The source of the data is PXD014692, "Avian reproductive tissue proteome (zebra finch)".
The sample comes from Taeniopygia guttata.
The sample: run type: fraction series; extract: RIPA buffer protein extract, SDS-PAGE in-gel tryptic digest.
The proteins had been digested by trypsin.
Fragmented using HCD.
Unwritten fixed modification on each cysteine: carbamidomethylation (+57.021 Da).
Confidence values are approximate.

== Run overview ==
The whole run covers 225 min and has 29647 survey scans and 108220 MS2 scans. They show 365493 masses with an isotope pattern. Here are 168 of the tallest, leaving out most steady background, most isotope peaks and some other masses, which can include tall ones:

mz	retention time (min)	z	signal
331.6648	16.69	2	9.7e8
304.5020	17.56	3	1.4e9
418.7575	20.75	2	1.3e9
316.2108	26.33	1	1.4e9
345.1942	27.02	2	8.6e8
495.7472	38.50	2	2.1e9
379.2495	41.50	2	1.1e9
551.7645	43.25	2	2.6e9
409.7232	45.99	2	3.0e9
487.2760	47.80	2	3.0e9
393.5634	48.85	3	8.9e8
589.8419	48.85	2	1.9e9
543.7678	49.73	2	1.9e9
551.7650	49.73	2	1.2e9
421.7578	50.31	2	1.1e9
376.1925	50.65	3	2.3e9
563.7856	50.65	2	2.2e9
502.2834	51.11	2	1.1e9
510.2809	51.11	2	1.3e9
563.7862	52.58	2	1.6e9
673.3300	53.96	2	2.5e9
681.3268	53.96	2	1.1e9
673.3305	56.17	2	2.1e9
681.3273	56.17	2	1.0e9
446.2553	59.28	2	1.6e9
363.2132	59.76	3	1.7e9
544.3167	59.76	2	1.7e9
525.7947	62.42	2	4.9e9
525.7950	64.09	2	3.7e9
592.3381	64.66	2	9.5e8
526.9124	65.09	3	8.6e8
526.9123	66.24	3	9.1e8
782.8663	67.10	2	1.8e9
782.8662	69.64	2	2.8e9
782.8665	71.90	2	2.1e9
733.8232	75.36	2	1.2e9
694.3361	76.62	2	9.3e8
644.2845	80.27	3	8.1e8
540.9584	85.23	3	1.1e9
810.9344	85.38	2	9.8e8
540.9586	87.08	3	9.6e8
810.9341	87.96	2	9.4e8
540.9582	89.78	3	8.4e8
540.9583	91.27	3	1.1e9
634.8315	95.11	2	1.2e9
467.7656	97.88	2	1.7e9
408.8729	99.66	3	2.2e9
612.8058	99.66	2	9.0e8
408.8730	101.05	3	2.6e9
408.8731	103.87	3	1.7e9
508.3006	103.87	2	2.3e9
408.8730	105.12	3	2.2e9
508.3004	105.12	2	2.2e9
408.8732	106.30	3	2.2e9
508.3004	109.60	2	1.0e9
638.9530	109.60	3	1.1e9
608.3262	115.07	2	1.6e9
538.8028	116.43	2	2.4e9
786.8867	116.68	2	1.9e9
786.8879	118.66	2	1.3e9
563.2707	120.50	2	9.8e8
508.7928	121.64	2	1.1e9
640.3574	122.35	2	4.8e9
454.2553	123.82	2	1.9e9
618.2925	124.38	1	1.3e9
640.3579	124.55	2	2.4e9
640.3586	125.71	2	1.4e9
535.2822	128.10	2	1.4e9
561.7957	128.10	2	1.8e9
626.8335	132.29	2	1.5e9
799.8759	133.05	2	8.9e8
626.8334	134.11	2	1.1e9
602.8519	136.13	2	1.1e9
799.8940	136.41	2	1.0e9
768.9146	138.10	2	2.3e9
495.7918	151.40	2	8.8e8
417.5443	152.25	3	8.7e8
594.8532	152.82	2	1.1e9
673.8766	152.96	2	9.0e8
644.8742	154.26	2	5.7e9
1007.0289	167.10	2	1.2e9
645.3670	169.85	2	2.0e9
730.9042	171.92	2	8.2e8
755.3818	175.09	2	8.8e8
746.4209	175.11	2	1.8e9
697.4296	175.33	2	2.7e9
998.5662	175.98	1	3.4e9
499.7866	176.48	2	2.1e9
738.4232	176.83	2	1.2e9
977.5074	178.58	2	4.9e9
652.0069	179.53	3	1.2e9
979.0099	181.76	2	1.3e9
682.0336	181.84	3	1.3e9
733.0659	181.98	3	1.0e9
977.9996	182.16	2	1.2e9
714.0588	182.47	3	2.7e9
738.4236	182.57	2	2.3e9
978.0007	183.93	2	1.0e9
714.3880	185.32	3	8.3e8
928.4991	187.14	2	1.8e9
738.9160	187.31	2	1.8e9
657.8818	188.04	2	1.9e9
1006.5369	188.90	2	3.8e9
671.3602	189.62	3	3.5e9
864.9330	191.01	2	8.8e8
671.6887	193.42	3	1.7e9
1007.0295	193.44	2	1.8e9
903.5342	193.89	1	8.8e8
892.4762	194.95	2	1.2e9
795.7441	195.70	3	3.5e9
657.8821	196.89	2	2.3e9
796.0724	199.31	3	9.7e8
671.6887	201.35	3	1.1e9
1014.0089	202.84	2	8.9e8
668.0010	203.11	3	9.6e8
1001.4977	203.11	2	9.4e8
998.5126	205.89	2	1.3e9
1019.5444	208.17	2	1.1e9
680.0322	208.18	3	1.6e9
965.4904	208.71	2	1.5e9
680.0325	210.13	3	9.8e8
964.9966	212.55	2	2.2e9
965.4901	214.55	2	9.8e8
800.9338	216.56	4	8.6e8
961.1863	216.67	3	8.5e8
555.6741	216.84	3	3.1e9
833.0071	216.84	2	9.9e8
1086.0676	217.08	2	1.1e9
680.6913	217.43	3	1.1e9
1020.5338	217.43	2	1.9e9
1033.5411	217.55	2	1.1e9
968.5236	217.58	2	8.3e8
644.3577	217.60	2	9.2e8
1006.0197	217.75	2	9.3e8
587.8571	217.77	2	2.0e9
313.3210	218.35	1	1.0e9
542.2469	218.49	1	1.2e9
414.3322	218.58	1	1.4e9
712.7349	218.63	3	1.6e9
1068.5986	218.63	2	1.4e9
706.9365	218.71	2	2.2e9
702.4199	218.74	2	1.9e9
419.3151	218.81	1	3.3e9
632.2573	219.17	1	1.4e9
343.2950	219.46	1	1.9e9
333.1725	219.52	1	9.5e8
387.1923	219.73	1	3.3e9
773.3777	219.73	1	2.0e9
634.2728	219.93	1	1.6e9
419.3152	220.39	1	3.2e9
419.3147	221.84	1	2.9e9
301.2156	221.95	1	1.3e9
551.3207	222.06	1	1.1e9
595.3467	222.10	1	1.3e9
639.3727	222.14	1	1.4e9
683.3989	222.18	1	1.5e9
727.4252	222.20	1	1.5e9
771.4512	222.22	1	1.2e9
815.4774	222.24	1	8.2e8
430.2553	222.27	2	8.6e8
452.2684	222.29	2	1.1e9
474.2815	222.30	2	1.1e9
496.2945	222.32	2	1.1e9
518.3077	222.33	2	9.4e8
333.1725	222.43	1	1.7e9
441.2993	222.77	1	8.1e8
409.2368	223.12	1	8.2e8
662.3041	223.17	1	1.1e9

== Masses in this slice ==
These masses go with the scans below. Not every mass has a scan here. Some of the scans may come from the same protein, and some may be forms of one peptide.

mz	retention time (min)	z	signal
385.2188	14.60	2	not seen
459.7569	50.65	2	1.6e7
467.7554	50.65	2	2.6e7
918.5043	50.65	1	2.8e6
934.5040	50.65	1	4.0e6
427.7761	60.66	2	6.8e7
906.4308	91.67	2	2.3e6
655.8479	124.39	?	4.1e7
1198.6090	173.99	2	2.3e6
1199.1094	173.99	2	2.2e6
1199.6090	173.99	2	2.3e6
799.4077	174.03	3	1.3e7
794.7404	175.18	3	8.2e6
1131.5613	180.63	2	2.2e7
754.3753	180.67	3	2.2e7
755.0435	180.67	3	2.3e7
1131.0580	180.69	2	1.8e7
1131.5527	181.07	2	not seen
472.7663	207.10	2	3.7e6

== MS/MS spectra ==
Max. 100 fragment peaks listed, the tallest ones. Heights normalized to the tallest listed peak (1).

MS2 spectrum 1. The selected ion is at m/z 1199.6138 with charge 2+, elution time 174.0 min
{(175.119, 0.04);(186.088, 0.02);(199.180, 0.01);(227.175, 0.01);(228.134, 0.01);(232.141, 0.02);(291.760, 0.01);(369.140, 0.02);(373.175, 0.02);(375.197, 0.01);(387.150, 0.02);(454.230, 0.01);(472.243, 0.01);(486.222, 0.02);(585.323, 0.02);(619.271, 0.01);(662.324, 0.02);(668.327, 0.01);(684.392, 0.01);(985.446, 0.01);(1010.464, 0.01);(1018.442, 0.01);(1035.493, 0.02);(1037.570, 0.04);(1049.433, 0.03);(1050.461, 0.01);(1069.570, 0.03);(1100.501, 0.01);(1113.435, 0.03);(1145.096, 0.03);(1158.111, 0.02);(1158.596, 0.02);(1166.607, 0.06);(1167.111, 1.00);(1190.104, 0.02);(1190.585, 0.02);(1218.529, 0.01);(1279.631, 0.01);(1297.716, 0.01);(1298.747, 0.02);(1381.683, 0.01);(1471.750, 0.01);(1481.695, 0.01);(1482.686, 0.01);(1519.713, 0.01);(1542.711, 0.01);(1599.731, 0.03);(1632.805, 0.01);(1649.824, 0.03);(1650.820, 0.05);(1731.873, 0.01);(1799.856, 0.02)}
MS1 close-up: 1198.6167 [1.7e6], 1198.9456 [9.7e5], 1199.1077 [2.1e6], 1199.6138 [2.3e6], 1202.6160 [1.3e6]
Fragment annotation: 175.12: y1 +R; 1599.73: y14; 373.18: b4; 472.24: b5 +V; 585.32: b6 +I; 684.39: b7 +V; 1297.72: b12; 454.23: b5-H2O; 1166.61: precursor-CH4SO^2; 1167.11: precursor-CH4SO^2 isotope
Proposed peptide: SGDLVIVLTGWRPGSGYTNTM(+15.99)R at M+2 - 0.45; SGDLVIVLTGWRP(+15.99)GSGYTNTMR at M+2 - 0.40

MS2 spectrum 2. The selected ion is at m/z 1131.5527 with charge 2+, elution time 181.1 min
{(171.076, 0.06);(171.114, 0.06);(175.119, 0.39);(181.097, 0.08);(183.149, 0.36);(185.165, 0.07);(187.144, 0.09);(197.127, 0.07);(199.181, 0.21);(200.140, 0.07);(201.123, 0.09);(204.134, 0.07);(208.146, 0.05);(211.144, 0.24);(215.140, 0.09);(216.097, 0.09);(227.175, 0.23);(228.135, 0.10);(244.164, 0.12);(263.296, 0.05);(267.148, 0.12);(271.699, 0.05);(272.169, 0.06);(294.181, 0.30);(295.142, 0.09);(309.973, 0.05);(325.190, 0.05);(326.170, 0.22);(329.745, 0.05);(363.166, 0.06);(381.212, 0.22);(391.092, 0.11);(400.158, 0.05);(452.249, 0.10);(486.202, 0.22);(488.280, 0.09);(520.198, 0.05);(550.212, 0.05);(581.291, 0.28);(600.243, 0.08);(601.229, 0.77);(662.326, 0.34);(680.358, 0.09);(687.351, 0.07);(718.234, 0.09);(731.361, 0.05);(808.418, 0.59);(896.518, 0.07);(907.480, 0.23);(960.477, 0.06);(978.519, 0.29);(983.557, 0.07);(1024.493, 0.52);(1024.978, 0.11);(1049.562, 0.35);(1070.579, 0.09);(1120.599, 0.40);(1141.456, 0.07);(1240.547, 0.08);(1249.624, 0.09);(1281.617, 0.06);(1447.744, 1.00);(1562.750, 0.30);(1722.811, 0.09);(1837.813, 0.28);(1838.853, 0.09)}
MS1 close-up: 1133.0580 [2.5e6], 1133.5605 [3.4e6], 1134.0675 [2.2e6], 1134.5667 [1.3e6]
Fragment annotation: 294.18: y2 +FK; 381.21: y3 +S; 452.25: y4 +A; 581.29: y5 +E; 680.36: y6 +V; 808.42: y8 +GA; 907.48: y9 +V; 978.52: y10 +A; 1049.56: y11 +A; 1120.60: y12 +A; 1249.62: y13 +E; 1447.74: y15 +PT; 1562.75: y16 +D; 1722.81: y17 +C; 1837.81: y18 +N(+0.98); 1024.49: y20^2 +PL; 215.14: b2 +LT; 197.13: b2-H2O; 187.14: a2; 171.11: internal AV; 183.15: internal PL-CO; 211.14: internal PL; 228.14: internal AVG; 326.17: internal PLN(+0.98); 391.09: internal N(+0.98)CD; 486.20: internal PLN(+0.98)C; 601.23: internal PLN(+0.98)CD
Proposed peptide: LTPLN(+0.98)CDPTEAAAVGAVEASFK - 0.90

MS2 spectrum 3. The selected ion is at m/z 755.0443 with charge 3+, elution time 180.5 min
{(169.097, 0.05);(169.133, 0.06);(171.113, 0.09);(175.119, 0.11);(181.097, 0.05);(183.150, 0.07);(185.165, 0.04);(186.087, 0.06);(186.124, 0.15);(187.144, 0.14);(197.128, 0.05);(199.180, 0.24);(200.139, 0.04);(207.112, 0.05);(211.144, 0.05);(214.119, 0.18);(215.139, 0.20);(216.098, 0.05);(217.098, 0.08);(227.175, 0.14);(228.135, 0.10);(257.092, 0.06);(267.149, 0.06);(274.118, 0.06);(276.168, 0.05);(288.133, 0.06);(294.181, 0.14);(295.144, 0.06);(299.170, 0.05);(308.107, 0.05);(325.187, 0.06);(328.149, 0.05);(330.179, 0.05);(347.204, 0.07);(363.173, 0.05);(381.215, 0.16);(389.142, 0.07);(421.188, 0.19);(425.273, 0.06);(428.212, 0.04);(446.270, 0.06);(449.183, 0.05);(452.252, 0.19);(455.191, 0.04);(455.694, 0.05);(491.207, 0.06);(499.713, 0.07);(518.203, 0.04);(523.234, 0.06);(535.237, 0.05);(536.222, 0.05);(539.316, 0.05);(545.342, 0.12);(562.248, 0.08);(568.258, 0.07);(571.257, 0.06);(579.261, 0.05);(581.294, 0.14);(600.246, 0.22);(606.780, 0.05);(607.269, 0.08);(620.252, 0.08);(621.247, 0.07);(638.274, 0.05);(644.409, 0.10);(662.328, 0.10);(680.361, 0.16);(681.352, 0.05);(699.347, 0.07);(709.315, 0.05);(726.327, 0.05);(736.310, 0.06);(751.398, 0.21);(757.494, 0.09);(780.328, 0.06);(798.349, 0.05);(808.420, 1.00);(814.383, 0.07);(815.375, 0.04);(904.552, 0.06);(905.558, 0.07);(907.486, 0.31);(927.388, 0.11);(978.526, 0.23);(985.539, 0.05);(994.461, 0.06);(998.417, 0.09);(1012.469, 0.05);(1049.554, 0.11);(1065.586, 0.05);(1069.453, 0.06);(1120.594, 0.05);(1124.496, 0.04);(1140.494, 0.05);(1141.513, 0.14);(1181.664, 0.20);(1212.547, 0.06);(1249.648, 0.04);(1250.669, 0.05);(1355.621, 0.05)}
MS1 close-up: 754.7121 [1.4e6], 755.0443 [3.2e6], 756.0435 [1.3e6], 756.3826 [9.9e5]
Fragment annotation: 294.18: y2 +FK; 381.22: y3 +S; 452.25: y4 +A; 581.29: y5 +E; 680.36: y6 +V; 751.40: y7 +A; 808.42: y8 +G; 907.49: y9 +V; 978.53: y10 +A; 1049.55: y11 +A; 1120.59: y12 +A; 1249.65: y13 +E; 215.14: b2 +LT; 425.27: b4 +PL; 539.32: b5 +N; 699.35: b6 +C; 814.38: b7 +D; 1012.47: b9 +PT; 1141.51: b10 +E; 1212.55: b11 +A; 276.17: y2-H2O; 197.13: b2-H2O; 681.35: b6-H2O; 994.46: b9-H2O; 1124.50: b10-NH3; 187.14: a2; 171.11: internal AV; 183.15: internal PL-CO; 200.14: internal LN-CO; 211.14: internal PL; 214.12: internal AAA; 228.14: internal LN; 299.17: internal AAVG; 325.19: internal PLN; 328.15: internal PTE; 600.25: internal PLNCD
Proposed peptide: LTPLNCDPTEAAAVGAVEASFK at M+2 - 0.99

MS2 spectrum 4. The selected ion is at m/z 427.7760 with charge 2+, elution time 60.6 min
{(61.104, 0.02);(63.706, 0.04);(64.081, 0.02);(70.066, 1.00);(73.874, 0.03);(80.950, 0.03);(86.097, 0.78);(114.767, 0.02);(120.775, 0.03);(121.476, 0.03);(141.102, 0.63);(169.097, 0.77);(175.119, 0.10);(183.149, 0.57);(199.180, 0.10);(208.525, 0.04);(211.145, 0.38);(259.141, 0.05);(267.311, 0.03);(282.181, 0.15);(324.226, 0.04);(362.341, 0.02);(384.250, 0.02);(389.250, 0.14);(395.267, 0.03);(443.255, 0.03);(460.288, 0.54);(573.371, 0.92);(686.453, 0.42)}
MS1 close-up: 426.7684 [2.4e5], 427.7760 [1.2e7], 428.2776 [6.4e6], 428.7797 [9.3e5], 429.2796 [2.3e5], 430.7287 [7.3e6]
Fragment annotation: 175.12: y1 +R; 389.25: y3 +IT; 460.29: y4 +A; 573.37: y5 +I; 686.45: y6 +I; 169.10: b2 +AP; 282.18: b3 +I; 395.27: b4 +I; 259.14: y2-NH3; 141.10: a2; 183.15: internal PI-CO; 211.15: internal PI; 324.23: internal PII; 70.07: imm. P; 86.10: imm. L/I
Proposed peptide: APIIAITR - 0.99

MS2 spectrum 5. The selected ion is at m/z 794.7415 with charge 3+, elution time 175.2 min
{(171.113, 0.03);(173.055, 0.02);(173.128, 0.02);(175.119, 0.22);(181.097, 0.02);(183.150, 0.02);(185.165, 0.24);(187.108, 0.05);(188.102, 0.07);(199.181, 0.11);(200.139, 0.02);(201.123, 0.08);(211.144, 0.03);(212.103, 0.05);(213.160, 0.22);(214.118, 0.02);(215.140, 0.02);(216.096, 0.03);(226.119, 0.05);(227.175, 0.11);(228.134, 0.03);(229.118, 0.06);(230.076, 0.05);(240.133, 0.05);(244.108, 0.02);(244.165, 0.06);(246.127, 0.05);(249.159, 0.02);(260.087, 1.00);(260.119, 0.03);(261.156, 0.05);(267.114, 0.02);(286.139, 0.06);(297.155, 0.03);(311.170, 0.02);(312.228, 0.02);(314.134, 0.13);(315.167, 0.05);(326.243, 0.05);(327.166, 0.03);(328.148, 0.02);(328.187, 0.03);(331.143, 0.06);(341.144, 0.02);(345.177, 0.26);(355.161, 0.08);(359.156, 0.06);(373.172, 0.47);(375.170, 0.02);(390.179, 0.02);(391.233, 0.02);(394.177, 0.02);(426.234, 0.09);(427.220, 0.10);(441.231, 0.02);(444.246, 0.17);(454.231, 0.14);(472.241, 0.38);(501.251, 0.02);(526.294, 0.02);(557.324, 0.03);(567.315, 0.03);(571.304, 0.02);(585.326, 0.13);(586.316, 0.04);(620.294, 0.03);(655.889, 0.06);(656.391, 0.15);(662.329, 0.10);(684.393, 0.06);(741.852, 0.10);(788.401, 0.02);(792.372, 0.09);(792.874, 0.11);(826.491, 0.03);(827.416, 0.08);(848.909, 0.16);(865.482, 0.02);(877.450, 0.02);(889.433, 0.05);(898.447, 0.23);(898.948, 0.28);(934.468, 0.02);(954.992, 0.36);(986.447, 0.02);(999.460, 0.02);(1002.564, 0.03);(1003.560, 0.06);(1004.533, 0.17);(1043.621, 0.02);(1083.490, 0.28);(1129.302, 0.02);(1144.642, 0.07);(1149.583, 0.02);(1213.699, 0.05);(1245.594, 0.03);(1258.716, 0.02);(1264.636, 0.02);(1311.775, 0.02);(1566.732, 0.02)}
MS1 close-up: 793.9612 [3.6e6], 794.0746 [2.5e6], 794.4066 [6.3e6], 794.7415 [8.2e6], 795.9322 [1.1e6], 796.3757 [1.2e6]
Fragment annotation: 175.12: y1 +R; 986.45: y9; 1083.49: y10 +P; 620.29: y11^2 +R; 741.85: y13^2 +GW; 792.37: y14^2 +T; 848.91: y15^2 +L; 898.45: y16^2 +V; 954.99: y17^2 +I; 1004.53: y18^2 +V; 260.09: b3 +SGD; 373.17: b4 +L; 472.24: b5 +V; 585.33: b6 +I; 684.39: b7 +V; 390.18: y3-NH3; 1566.73: y14-NH3; 889.43: y16-H2O^2; 355.16: b4-H2O; 454.23: b5-H2O; 567.32: b6-H2O; 345.18: a4; 444.25: a5; 788.40: precursor-NH3^3; 173.06: internal GD; 185.17: internal LV-CO; 201.12: internal DL-CO; 213.16: internal LV; 215.14: internal LT; 229.12: internal DL; 244.11: internal GW; 286.14: internal GDL; 312.23: internal VIV; 326.24: internal LVI; 328.19: internal DLV; 792.87: y14^2 isotope; 898.95: y16^2 isotope
Proposed peptide: SGDLVIVLTGWRPGSGYTNTMR at M+2 - 0.99

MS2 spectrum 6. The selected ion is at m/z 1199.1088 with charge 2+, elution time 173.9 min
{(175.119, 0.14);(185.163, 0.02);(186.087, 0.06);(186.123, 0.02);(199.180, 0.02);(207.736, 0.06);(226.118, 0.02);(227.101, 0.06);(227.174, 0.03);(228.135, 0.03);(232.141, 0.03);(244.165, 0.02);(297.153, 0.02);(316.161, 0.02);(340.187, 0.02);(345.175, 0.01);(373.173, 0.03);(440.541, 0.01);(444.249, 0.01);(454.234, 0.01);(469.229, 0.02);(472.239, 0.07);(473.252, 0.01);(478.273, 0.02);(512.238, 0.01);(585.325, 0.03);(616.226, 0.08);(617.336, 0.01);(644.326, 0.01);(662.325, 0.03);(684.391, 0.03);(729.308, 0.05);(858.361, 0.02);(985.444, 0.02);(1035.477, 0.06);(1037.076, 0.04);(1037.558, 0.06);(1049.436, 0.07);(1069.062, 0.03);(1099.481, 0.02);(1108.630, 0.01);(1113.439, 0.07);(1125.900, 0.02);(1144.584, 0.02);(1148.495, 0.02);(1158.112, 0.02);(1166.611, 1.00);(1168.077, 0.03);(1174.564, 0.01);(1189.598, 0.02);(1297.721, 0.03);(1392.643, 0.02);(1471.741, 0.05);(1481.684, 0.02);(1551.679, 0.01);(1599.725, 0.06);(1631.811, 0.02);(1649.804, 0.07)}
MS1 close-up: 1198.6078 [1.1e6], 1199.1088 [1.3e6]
Fragment annotation: 175.12: y1 +R; 1099.48: y10; 1599.73: y14; 1069.06: y19^2; 373.17: b4; 472.24: b5 +V; 585.33: b6 +I; 684.39: b7 +V; 1297.72: b12; 1035.48: y10-CH4SO; 454.23: b5-H2O; 345.18: a4; 1189.60: precursor-H2O^2
Proposed peptide: SGDLVIVLTGWRPGSGYTNTM(+15.99)R at M+1 - 0.65; SGDLVIVLTGWRP(+15.99)GSGYTNTMR at M+1 - 0.20

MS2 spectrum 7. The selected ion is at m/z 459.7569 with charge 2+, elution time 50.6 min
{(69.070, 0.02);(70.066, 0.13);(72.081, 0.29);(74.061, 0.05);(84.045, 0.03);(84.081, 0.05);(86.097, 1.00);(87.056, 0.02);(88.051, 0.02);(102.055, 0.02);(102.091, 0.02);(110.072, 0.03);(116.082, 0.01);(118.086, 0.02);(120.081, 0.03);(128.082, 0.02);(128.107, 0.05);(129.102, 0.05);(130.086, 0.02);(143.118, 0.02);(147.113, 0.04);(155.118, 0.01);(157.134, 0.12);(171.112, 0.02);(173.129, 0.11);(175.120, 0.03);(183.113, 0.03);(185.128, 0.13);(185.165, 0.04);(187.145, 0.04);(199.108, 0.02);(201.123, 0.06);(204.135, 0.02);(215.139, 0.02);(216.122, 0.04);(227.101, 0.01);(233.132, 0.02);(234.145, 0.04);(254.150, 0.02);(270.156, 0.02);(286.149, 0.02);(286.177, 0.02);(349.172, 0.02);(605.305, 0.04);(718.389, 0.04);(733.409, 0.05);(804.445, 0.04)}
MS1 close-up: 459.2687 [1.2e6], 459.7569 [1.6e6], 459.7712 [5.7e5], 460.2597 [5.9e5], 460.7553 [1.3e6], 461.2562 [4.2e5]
Fragment annotation: 147.11: y1 +K; 204.14: y2 +G; 605.31: y6; 718.39: y7 +L; 201.12: b2 +VT; 129.10: y1-H2O; 130.09: y1-NH3; 286.18: y3-NH3; 183.11: b2-H2O; 173.13: a2; 143.12: internal LG-CO; 171.11: internal LG; 187.15: internal TL-CO; 215.14: internal TL; 72.08: imm. V; 74.06: imm. T; 84.08: imm. K-NH3; 86.10: imm. L/I; 87.06: imm. N
Proposed peptide: VTLGMNVGK - 0.99

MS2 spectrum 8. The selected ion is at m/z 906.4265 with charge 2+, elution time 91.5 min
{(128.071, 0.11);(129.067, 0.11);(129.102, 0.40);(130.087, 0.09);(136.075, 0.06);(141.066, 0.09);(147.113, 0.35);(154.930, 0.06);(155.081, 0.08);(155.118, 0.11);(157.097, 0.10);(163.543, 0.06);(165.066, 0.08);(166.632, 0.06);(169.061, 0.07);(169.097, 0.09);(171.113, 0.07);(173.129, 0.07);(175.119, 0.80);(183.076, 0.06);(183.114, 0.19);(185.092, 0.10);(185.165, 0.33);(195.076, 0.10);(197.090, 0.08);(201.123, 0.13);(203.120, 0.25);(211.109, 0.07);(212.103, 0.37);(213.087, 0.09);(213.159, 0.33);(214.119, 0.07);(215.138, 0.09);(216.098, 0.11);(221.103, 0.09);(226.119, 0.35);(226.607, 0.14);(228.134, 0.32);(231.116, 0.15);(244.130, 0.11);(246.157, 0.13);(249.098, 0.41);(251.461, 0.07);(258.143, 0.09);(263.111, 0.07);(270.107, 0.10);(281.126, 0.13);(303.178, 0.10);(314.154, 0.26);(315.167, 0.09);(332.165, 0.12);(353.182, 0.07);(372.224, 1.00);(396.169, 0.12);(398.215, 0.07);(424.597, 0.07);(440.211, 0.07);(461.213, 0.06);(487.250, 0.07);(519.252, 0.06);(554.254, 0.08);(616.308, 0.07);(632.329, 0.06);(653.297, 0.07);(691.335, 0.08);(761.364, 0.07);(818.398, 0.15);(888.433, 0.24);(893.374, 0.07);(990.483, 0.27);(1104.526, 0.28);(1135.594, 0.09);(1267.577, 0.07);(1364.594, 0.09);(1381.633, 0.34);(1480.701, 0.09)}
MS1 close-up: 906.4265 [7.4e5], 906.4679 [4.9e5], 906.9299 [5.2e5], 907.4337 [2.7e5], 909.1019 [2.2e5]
Fragment annotation: 175.12: y1 +R; 246.16: y2 +A; 303.18: y3 +G; 519.25: y5 +SE; 632.33: y6 +L; 818.40: y8 +GE; 990.48: y10 +TA; 1104.53: y11 +N; 1381.63: y13 +NY; 1480.70: y14 +V; 231.12: b2 +VM; 332.17: b3 +T; 1364.59: y13-NH3; 314.15: b3-H2O; 203.12: a2; 315.17: internal TVN; 136.08: imm. Y
Proposed peptide: VMTVNYNTAGELSEGAR - 0.90

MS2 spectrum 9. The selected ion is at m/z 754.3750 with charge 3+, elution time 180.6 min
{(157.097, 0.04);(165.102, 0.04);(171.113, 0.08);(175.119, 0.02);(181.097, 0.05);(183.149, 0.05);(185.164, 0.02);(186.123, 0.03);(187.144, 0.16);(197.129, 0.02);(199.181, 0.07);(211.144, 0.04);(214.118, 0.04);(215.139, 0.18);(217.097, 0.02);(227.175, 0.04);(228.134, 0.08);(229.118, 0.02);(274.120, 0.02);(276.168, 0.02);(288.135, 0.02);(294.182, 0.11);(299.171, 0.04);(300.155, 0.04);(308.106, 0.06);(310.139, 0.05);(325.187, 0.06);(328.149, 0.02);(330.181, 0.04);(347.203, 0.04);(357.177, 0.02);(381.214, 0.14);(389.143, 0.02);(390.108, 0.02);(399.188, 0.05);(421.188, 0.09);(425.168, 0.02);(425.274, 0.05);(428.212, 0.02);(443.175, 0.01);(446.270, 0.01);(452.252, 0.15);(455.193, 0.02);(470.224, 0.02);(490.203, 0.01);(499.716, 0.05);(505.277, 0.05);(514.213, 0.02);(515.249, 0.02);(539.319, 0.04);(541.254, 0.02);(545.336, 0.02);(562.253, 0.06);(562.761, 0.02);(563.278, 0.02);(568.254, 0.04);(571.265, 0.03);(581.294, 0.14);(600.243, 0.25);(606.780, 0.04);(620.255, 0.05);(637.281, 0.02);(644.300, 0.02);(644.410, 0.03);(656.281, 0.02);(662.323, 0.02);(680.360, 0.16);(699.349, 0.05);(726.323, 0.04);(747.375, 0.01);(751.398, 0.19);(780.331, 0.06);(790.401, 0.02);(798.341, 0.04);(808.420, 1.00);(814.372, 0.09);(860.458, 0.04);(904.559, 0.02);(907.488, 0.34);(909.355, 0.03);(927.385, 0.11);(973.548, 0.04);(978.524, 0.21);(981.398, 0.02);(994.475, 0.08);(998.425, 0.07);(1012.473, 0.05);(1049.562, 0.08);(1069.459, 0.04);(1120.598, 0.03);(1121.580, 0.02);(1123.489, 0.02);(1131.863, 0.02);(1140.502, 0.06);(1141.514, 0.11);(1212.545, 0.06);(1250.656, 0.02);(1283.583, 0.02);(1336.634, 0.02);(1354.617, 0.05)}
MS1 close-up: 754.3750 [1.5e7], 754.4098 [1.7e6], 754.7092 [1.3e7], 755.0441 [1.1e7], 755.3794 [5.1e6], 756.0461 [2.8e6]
Against scan 2, the neutral mass is about 0.99 Da lighter. Recurring here: that scan's y4, y5, y6, y8, y9, y10, y11 and y12.
Fragment annotation: 294.18: y2 +FK; 381.21: y3 +S; 452.25: y4 +A; 581.29: y5 +E; 680.36: y6 +V; 751.40: y7 +A; 808.42: y8 +G; 907.49: y9 +V; 978.52: y10 +A; 1049.56: y11 +A; 1120.60: y12 +A; 215.14: b2 +LT; 425.27: b4 +PL; 539.32: b5 +N; 699.35: b6 +C; 814.37: b7 +D; 1012.47: b9 +PT; 1141.51: b10 +E; 1212.55: b11 +A; 1283.58: b12 +A; 1354.62: b13 +A; 563.28: y5-H2O; 790.40: y8-H2O; 197.13: b2-H2O; 994.48: b9-H2O; 1336.63: b13-H2O; 187.14: a2; 157.10: internal VG; 171.11: internal AV; 183.15: internal PL-CO; 211.14: internal PL; 214.12: internal AAA; 228.13: internal LN; 229.12: internal VE; 299.17: internal AAVG; 300.16: internal AVE; 310.14: internal PTE-H2O; 325.19: internal PLN; 328.15: internal PTE; 357.18: internal GAVE; 390.11: internal NCD; 399.19: internal PTEA; 443.18: internal DPTE; 470.22: internal PTEAA; 600.24: internal PLNCD
Proposed peptide: LTPLNCDPTEAAAVGAVEASFK - 0.99

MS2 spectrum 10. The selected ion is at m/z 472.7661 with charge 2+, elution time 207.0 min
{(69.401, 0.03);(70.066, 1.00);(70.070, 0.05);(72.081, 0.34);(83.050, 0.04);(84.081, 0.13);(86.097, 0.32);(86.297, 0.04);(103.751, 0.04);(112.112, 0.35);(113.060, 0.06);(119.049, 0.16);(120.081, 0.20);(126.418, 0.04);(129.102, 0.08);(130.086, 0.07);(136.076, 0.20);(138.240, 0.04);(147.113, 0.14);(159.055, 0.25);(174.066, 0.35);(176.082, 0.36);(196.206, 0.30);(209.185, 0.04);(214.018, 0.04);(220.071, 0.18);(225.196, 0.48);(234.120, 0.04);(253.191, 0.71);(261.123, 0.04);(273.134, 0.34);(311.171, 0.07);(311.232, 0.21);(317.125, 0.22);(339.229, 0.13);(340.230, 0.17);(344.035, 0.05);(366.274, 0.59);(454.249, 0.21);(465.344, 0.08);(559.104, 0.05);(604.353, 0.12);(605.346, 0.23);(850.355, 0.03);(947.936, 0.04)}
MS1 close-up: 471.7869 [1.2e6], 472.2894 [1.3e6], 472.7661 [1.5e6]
Fragment annotation: no ion series assigned
Proposed peptide: unidentified

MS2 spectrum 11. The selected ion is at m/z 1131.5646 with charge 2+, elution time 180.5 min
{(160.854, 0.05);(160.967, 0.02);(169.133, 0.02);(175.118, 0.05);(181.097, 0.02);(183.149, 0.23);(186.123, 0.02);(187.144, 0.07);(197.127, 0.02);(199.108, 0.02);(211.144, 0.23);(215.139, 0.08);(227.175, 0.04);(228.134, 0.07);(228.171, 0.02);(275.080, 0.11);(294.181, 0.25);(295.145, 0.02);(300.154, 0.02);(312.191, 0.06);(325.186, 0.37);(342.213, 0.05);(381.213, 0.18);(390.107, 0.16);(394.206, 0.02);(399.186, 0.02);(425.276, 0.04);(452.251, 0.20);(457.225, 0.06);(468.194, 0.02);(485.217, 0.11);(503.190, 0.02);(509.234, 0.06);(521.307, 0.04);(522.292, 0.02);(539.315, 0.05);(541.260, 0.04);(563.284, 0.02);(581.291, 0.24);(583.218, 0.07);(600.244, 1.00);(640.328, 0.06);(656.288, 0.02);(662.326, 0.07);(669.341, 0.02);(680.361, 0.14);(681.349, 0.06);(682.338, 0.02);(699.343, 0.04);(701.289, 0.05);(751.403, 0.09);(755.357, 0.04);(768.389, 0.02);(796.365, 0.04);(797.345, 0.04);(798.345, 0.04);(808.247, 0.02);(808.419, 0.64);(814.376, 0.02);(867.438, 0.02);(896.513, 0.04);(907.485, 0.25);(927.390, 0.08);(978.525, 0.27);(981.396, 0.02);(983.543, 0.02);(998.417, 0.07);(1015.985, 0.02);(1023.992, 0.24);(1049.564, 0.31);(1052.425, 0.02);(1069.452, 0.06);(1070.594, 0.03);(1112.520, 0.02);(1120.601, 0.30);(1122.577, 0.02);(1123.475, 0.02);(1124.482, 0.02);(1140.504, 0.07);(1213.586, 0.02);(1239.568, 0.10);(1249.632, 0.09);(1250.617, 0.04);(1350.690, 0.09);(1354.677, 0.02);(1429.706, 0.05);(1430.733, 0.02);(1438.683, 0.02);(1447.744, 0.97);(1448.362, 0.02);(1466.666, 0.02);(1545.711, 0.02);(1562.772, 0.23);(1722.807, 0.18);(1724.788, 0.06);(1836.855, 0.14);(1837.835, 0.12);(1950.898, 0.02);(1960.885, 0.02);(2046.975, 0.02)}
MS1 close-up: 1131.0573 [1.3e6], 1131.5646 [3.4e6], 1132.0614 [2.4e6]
Fragment annotation: 294.18: y2 +FK; 381.21: y3 +S; 452.25: y4 +A; 581.29: y5 +E; 680.36: y6 +V; 751.40: y7 +A; 808.42: y8 +G; 907.49: y9 +V; 978.53: y10 +A; 1049.56: y11 +A; 1120.60: y12 +A; 1249.63: y13 +E; 1350.69: y14 +T; 1447.74: y15 +P; 1562.77: y16 +D; 1722.81: y17 +C; 1836.86: y18 +N; 2046.98: y20 +PL; 1023.99: y20^2; 215.14: b2 +LT; 312.19: b3 +P; 425.28: b4 +L; 539.32: b5 +N; 699.34: b6 +C; 814.38: b7 +D; 563.28: y5-H2O; 197.13: b2-H2O; 521.31: b5-H2O; 522.29: b5-NH3; 796.37: b7-H2O; 797.35: b7-NH3; 1124.48: b10-NH3; 1950.90: b20-NH3; 187.14: a2; 181.10: internal TP-H2O; 183.15: internal PL-CO; 199.11: internal TP; 211.14: internal PL; 228.13: internal LN; 275.08: internal NC; 300.15: internal AVE; 325.19: internal PLN; 390.11: internal NCD; 399.19: internal PTEA; 485.22: internal PLNC; 503.19: internal LNCD; 541.26: internal PTEAAA; 600.24: internal PLNCD; 798.35: b7-NH3 isotope
Proposed peptide: LTPLNCDPTEAAAVGAVEASFK at M+1 - 0.99

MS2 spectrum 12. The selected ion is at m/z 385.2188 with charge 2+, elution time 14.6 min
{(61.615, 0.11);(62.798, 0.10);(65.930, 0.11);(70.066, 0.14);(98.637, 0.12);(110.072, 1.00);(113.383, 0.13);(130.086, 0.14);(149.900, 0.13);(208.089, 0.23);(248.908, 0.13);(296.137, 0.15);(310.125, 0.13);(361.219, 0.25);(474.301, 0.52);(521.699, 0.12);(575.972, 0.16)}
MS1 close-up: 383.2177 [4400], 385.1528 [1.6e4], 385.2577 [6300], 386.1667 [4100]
Fragment annotation: 361.22: y3 +VSR; 474.30: y4 +L; 296.14: b3 +SAH; 110.07: imm. H
Proposed peptide: SAHLVSR - 0.70

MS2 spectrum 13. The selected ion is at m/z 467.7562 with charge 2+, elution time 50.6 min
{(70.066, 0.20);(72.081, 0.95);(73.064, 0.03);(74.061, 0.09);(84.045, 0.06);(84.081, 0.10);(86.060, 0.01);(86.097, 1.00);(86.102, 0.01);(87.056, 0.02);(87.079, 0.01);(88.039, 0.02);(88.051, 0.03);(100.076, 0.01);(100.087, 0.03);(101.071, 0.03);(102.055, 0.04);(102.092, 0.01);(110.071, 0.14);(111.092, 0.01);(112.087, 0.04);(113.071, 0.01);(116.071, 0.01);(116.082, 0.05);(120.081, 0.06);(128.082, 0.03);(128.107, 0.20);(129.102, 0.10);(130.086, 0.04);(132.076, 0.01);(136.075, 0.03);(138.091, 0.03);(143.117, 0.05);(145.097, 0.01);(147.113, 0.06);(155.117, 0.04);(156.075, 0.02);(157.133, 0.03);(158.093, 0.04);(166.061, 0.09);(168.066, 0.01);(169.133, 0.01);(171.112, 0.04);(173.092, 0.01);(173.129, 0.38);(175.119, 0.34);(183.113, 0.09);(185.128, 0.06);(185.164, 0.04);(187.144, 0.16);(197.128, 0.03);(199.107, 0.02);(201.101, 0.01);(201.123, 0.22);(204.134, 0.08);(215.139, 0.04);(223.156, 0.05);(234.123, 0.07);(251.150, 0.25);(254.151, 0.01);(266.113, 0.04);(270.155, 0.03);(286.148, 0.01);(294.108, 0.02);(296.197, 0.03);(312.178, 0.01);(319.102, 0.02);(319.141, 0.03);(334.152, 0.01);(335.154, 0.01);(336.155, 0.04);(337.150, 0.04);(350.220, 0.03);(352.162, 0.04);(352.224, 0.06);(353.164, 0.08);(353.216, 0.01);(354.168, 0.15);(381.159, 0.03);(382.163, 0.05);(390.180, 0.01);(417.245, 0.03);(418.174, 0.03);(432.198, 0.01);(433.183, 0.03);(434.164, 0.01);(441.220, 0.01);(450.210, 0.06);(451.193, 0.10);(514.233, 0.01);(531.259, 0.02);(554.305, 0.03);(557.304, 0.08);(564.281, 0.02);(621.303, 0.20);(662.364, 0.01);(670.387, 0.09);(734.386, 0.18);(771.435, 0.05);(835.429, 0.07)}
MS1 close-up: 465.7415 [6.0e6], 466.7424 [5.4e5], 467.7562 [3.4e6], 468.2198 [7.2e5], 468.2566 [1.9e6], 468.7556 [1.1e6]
Against scan 7, this peptide measures about 16.00 Da heavier. The peaks in common include that scan's b2, y1 and y2. Moved by the same mass: that scan's y6 to 621.30, y7 to 734.39.
Fragment annotation: 147.11: y1 +K; 204.13: y2 +G; 417.25: y4 +NV; 564.28: y5 +M(+15.99); 621.30: y6 +G; 734.39: y7 +L; 835.43: y8 +T; 201.12: b2 +VT; 129.10: y1-H2O; 130.09: y1-NH3; 557.30: y6-CH4SO; 670.39: y7-CH4SO; 771.44: y8-CH4SO; 183.11: b2-H2O; 296.20: b3-H2O; 353.22: b4-H2O; 173.13: a2; 143.12: internal LG-CO; 171.11: internal LG; 187.14: internal TL-CO; 197.13: internal TL-H2O; 215.14: internal TL; 418.17: internal GM(+15.99)NV; 72.08: imm. V; 74.06: imm. T; 84.08: imm. K-NH3; 86.10: imm. L/I; 87.06: imm. N
Proposed peptide: VTLGM(+15.99)NVGK - 0.99

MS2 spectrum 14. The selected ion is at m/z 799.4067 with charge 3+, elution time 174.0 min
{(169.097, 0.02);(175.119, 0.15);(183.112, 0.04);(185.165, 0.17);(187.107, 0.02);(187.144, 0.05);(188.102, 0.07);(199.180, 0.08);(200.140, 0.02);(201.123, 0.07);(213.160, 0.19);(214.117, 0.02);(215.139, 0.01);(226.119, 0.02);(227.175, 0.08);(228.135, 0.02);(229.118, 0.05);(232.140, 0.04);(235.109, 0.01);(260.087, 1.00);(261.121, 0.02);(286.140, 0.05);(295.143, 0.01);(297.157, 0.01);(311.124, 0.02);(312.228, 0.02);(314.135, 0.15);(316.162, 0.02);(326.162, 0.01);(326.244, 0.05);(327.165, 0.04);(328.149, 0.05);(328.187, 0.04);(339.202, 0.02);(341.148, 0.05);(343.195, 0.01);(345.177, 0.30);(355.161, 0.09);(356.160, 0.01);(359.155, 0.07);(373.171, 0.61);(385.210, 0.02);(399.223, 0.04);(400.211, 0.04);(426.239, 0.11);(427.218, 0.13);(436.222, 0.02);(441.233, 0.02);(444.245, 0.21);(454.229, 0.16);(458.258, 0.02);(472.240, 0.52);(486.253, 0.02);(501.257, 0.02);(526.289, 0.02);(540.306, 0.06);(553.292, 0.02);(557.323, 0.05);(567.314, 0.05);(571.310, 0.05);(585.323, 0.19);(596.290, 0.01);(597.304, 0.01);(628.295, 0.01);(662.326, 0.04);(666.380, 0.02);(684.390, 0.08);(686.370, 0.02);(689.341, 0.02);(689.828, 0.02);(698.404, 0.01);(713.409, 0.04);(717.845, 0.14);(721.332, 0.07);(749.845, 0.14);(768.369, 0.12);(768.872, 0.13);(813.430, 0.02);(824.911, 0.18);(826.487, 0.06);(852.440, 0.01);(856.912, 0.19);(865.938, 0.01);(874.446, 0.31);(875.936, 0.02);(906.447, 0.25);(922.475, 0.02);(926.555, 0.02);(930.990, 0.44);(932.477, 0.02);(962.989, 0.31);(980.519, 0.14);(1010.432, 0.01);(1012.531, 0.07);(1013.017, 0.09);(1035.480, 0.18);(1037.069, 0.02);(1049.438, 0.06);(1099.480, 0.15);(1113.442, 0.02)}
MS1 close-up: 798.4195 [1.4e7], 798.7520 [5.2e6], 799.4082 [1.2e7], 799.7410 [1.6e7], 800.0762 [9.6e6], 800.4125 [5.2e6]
Fragment annotation: 175.12: y1 +R; 1099.48: y10; 628.30: y11^2 +R; 721.33: y12^2 +W; 749.85: y13^2 +G; 856.91: y15^2 +LT; 906.45: y16^2 +V; 962.99: y17^2 +I; 260.09: b3 +SGD; 373.17: b4 +L; 472.24: b5 +V; 585.32: b6 +I; 684.39: b7 +V; 1035.48: y10-CH4SO; 717.85: y13-CH4SO^2; 824.91: y15-CH4SO^2; 874.45: y16-CH4SO^2; 930.99: y17-CH4SO^2; 355.16: b4-H2O; 454.23: b5-H2O; 567.31: b6-H2O; 666.38: b7-H2O; 345.18: a4; 444.25: a5; 185.17: internal LV-CO; 187.14: internal LT-CO; 201.12: internal DL-CO; 213.16: internal LV; 215.14: internal LT; 229.12: internal DL; 286.14: internal GDL; 312.23: internal VIV; 326.24: internal LVI; 328.19: internal DLV; 385.21: internal GDLV; 400.21: internal GWR; 501.26: internal TGWR
Proposed peptide: SGDLVIVLTGWRPGSGYTNTM(+15.99)R - 0.90

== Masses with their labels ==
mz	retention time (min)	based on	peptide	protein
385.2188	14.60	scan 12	SAHLVSR (uncertain)	PKM, if the peptide is right
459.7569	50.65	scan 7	VTLGMNVGK	PKM
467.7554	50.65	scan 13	VTLGM(+15.99)NVGK	PKM
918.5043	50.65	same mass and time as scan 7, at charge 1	VTLGMNVGK	PKM
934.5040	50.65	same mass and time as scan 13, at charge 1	VTLGM(+15.99)NVGK	PKM
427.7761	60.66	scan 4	APIIAITR	PKM
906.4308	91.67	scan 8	VMTVNYNTAGELSEGAR	Small ribosomal subunit protein mS25 (B5G278)
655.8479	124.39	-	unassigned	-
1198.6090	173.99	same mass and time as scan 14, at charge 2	SGDLVIVLTGWRPGSGYTNTM(+15.99)R	PKM
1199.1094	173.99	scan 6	SGDLVIVLTGWRPGSGYTNTM(+15.99)R at M+1 (site uncertain)	PKM
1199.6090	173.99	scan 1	SGDLVIVLTGWRPGSGYTNTM(+15.99)R at M+2 (site uncertain)	PKM
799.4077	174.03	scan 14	SGDLVIVLTGWRPGSGYTNTM(+15.99)R	PKM
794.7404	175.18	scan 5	SGDLVIVLTGWRPGSGYTNTMR at M+2	PKM
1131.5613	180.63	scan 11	LTPLNCDPTEAAAVGAVEASFK at M+1	PKM
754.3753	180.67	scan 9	LTPLNCDPTEAAAVGAVEASFK	PKM
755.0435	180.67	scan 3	LTPLNCDPTEAAAVGAVEASFK at M+2	PKM
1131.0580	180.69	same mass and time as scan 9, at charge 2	LTPLNCDPTEAAAVGAVEASFK	PKM
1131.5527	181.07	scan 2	LTPLN(+0.98)CDPTEAAAVGAVEASFK	PKM
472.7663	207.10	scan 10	unassigned	-

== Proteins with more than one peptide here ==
- Scans 1, 2, 3, 4, 5, 6, 7, 9, 11, 13 and 14: 4 peptides of Pyruvate kinase (PKM, A0A674G9S6). These scans cover residues 425-446, 472-479, 514-522 and 529-550 of its 555 residues. Scan 12 may belong here too.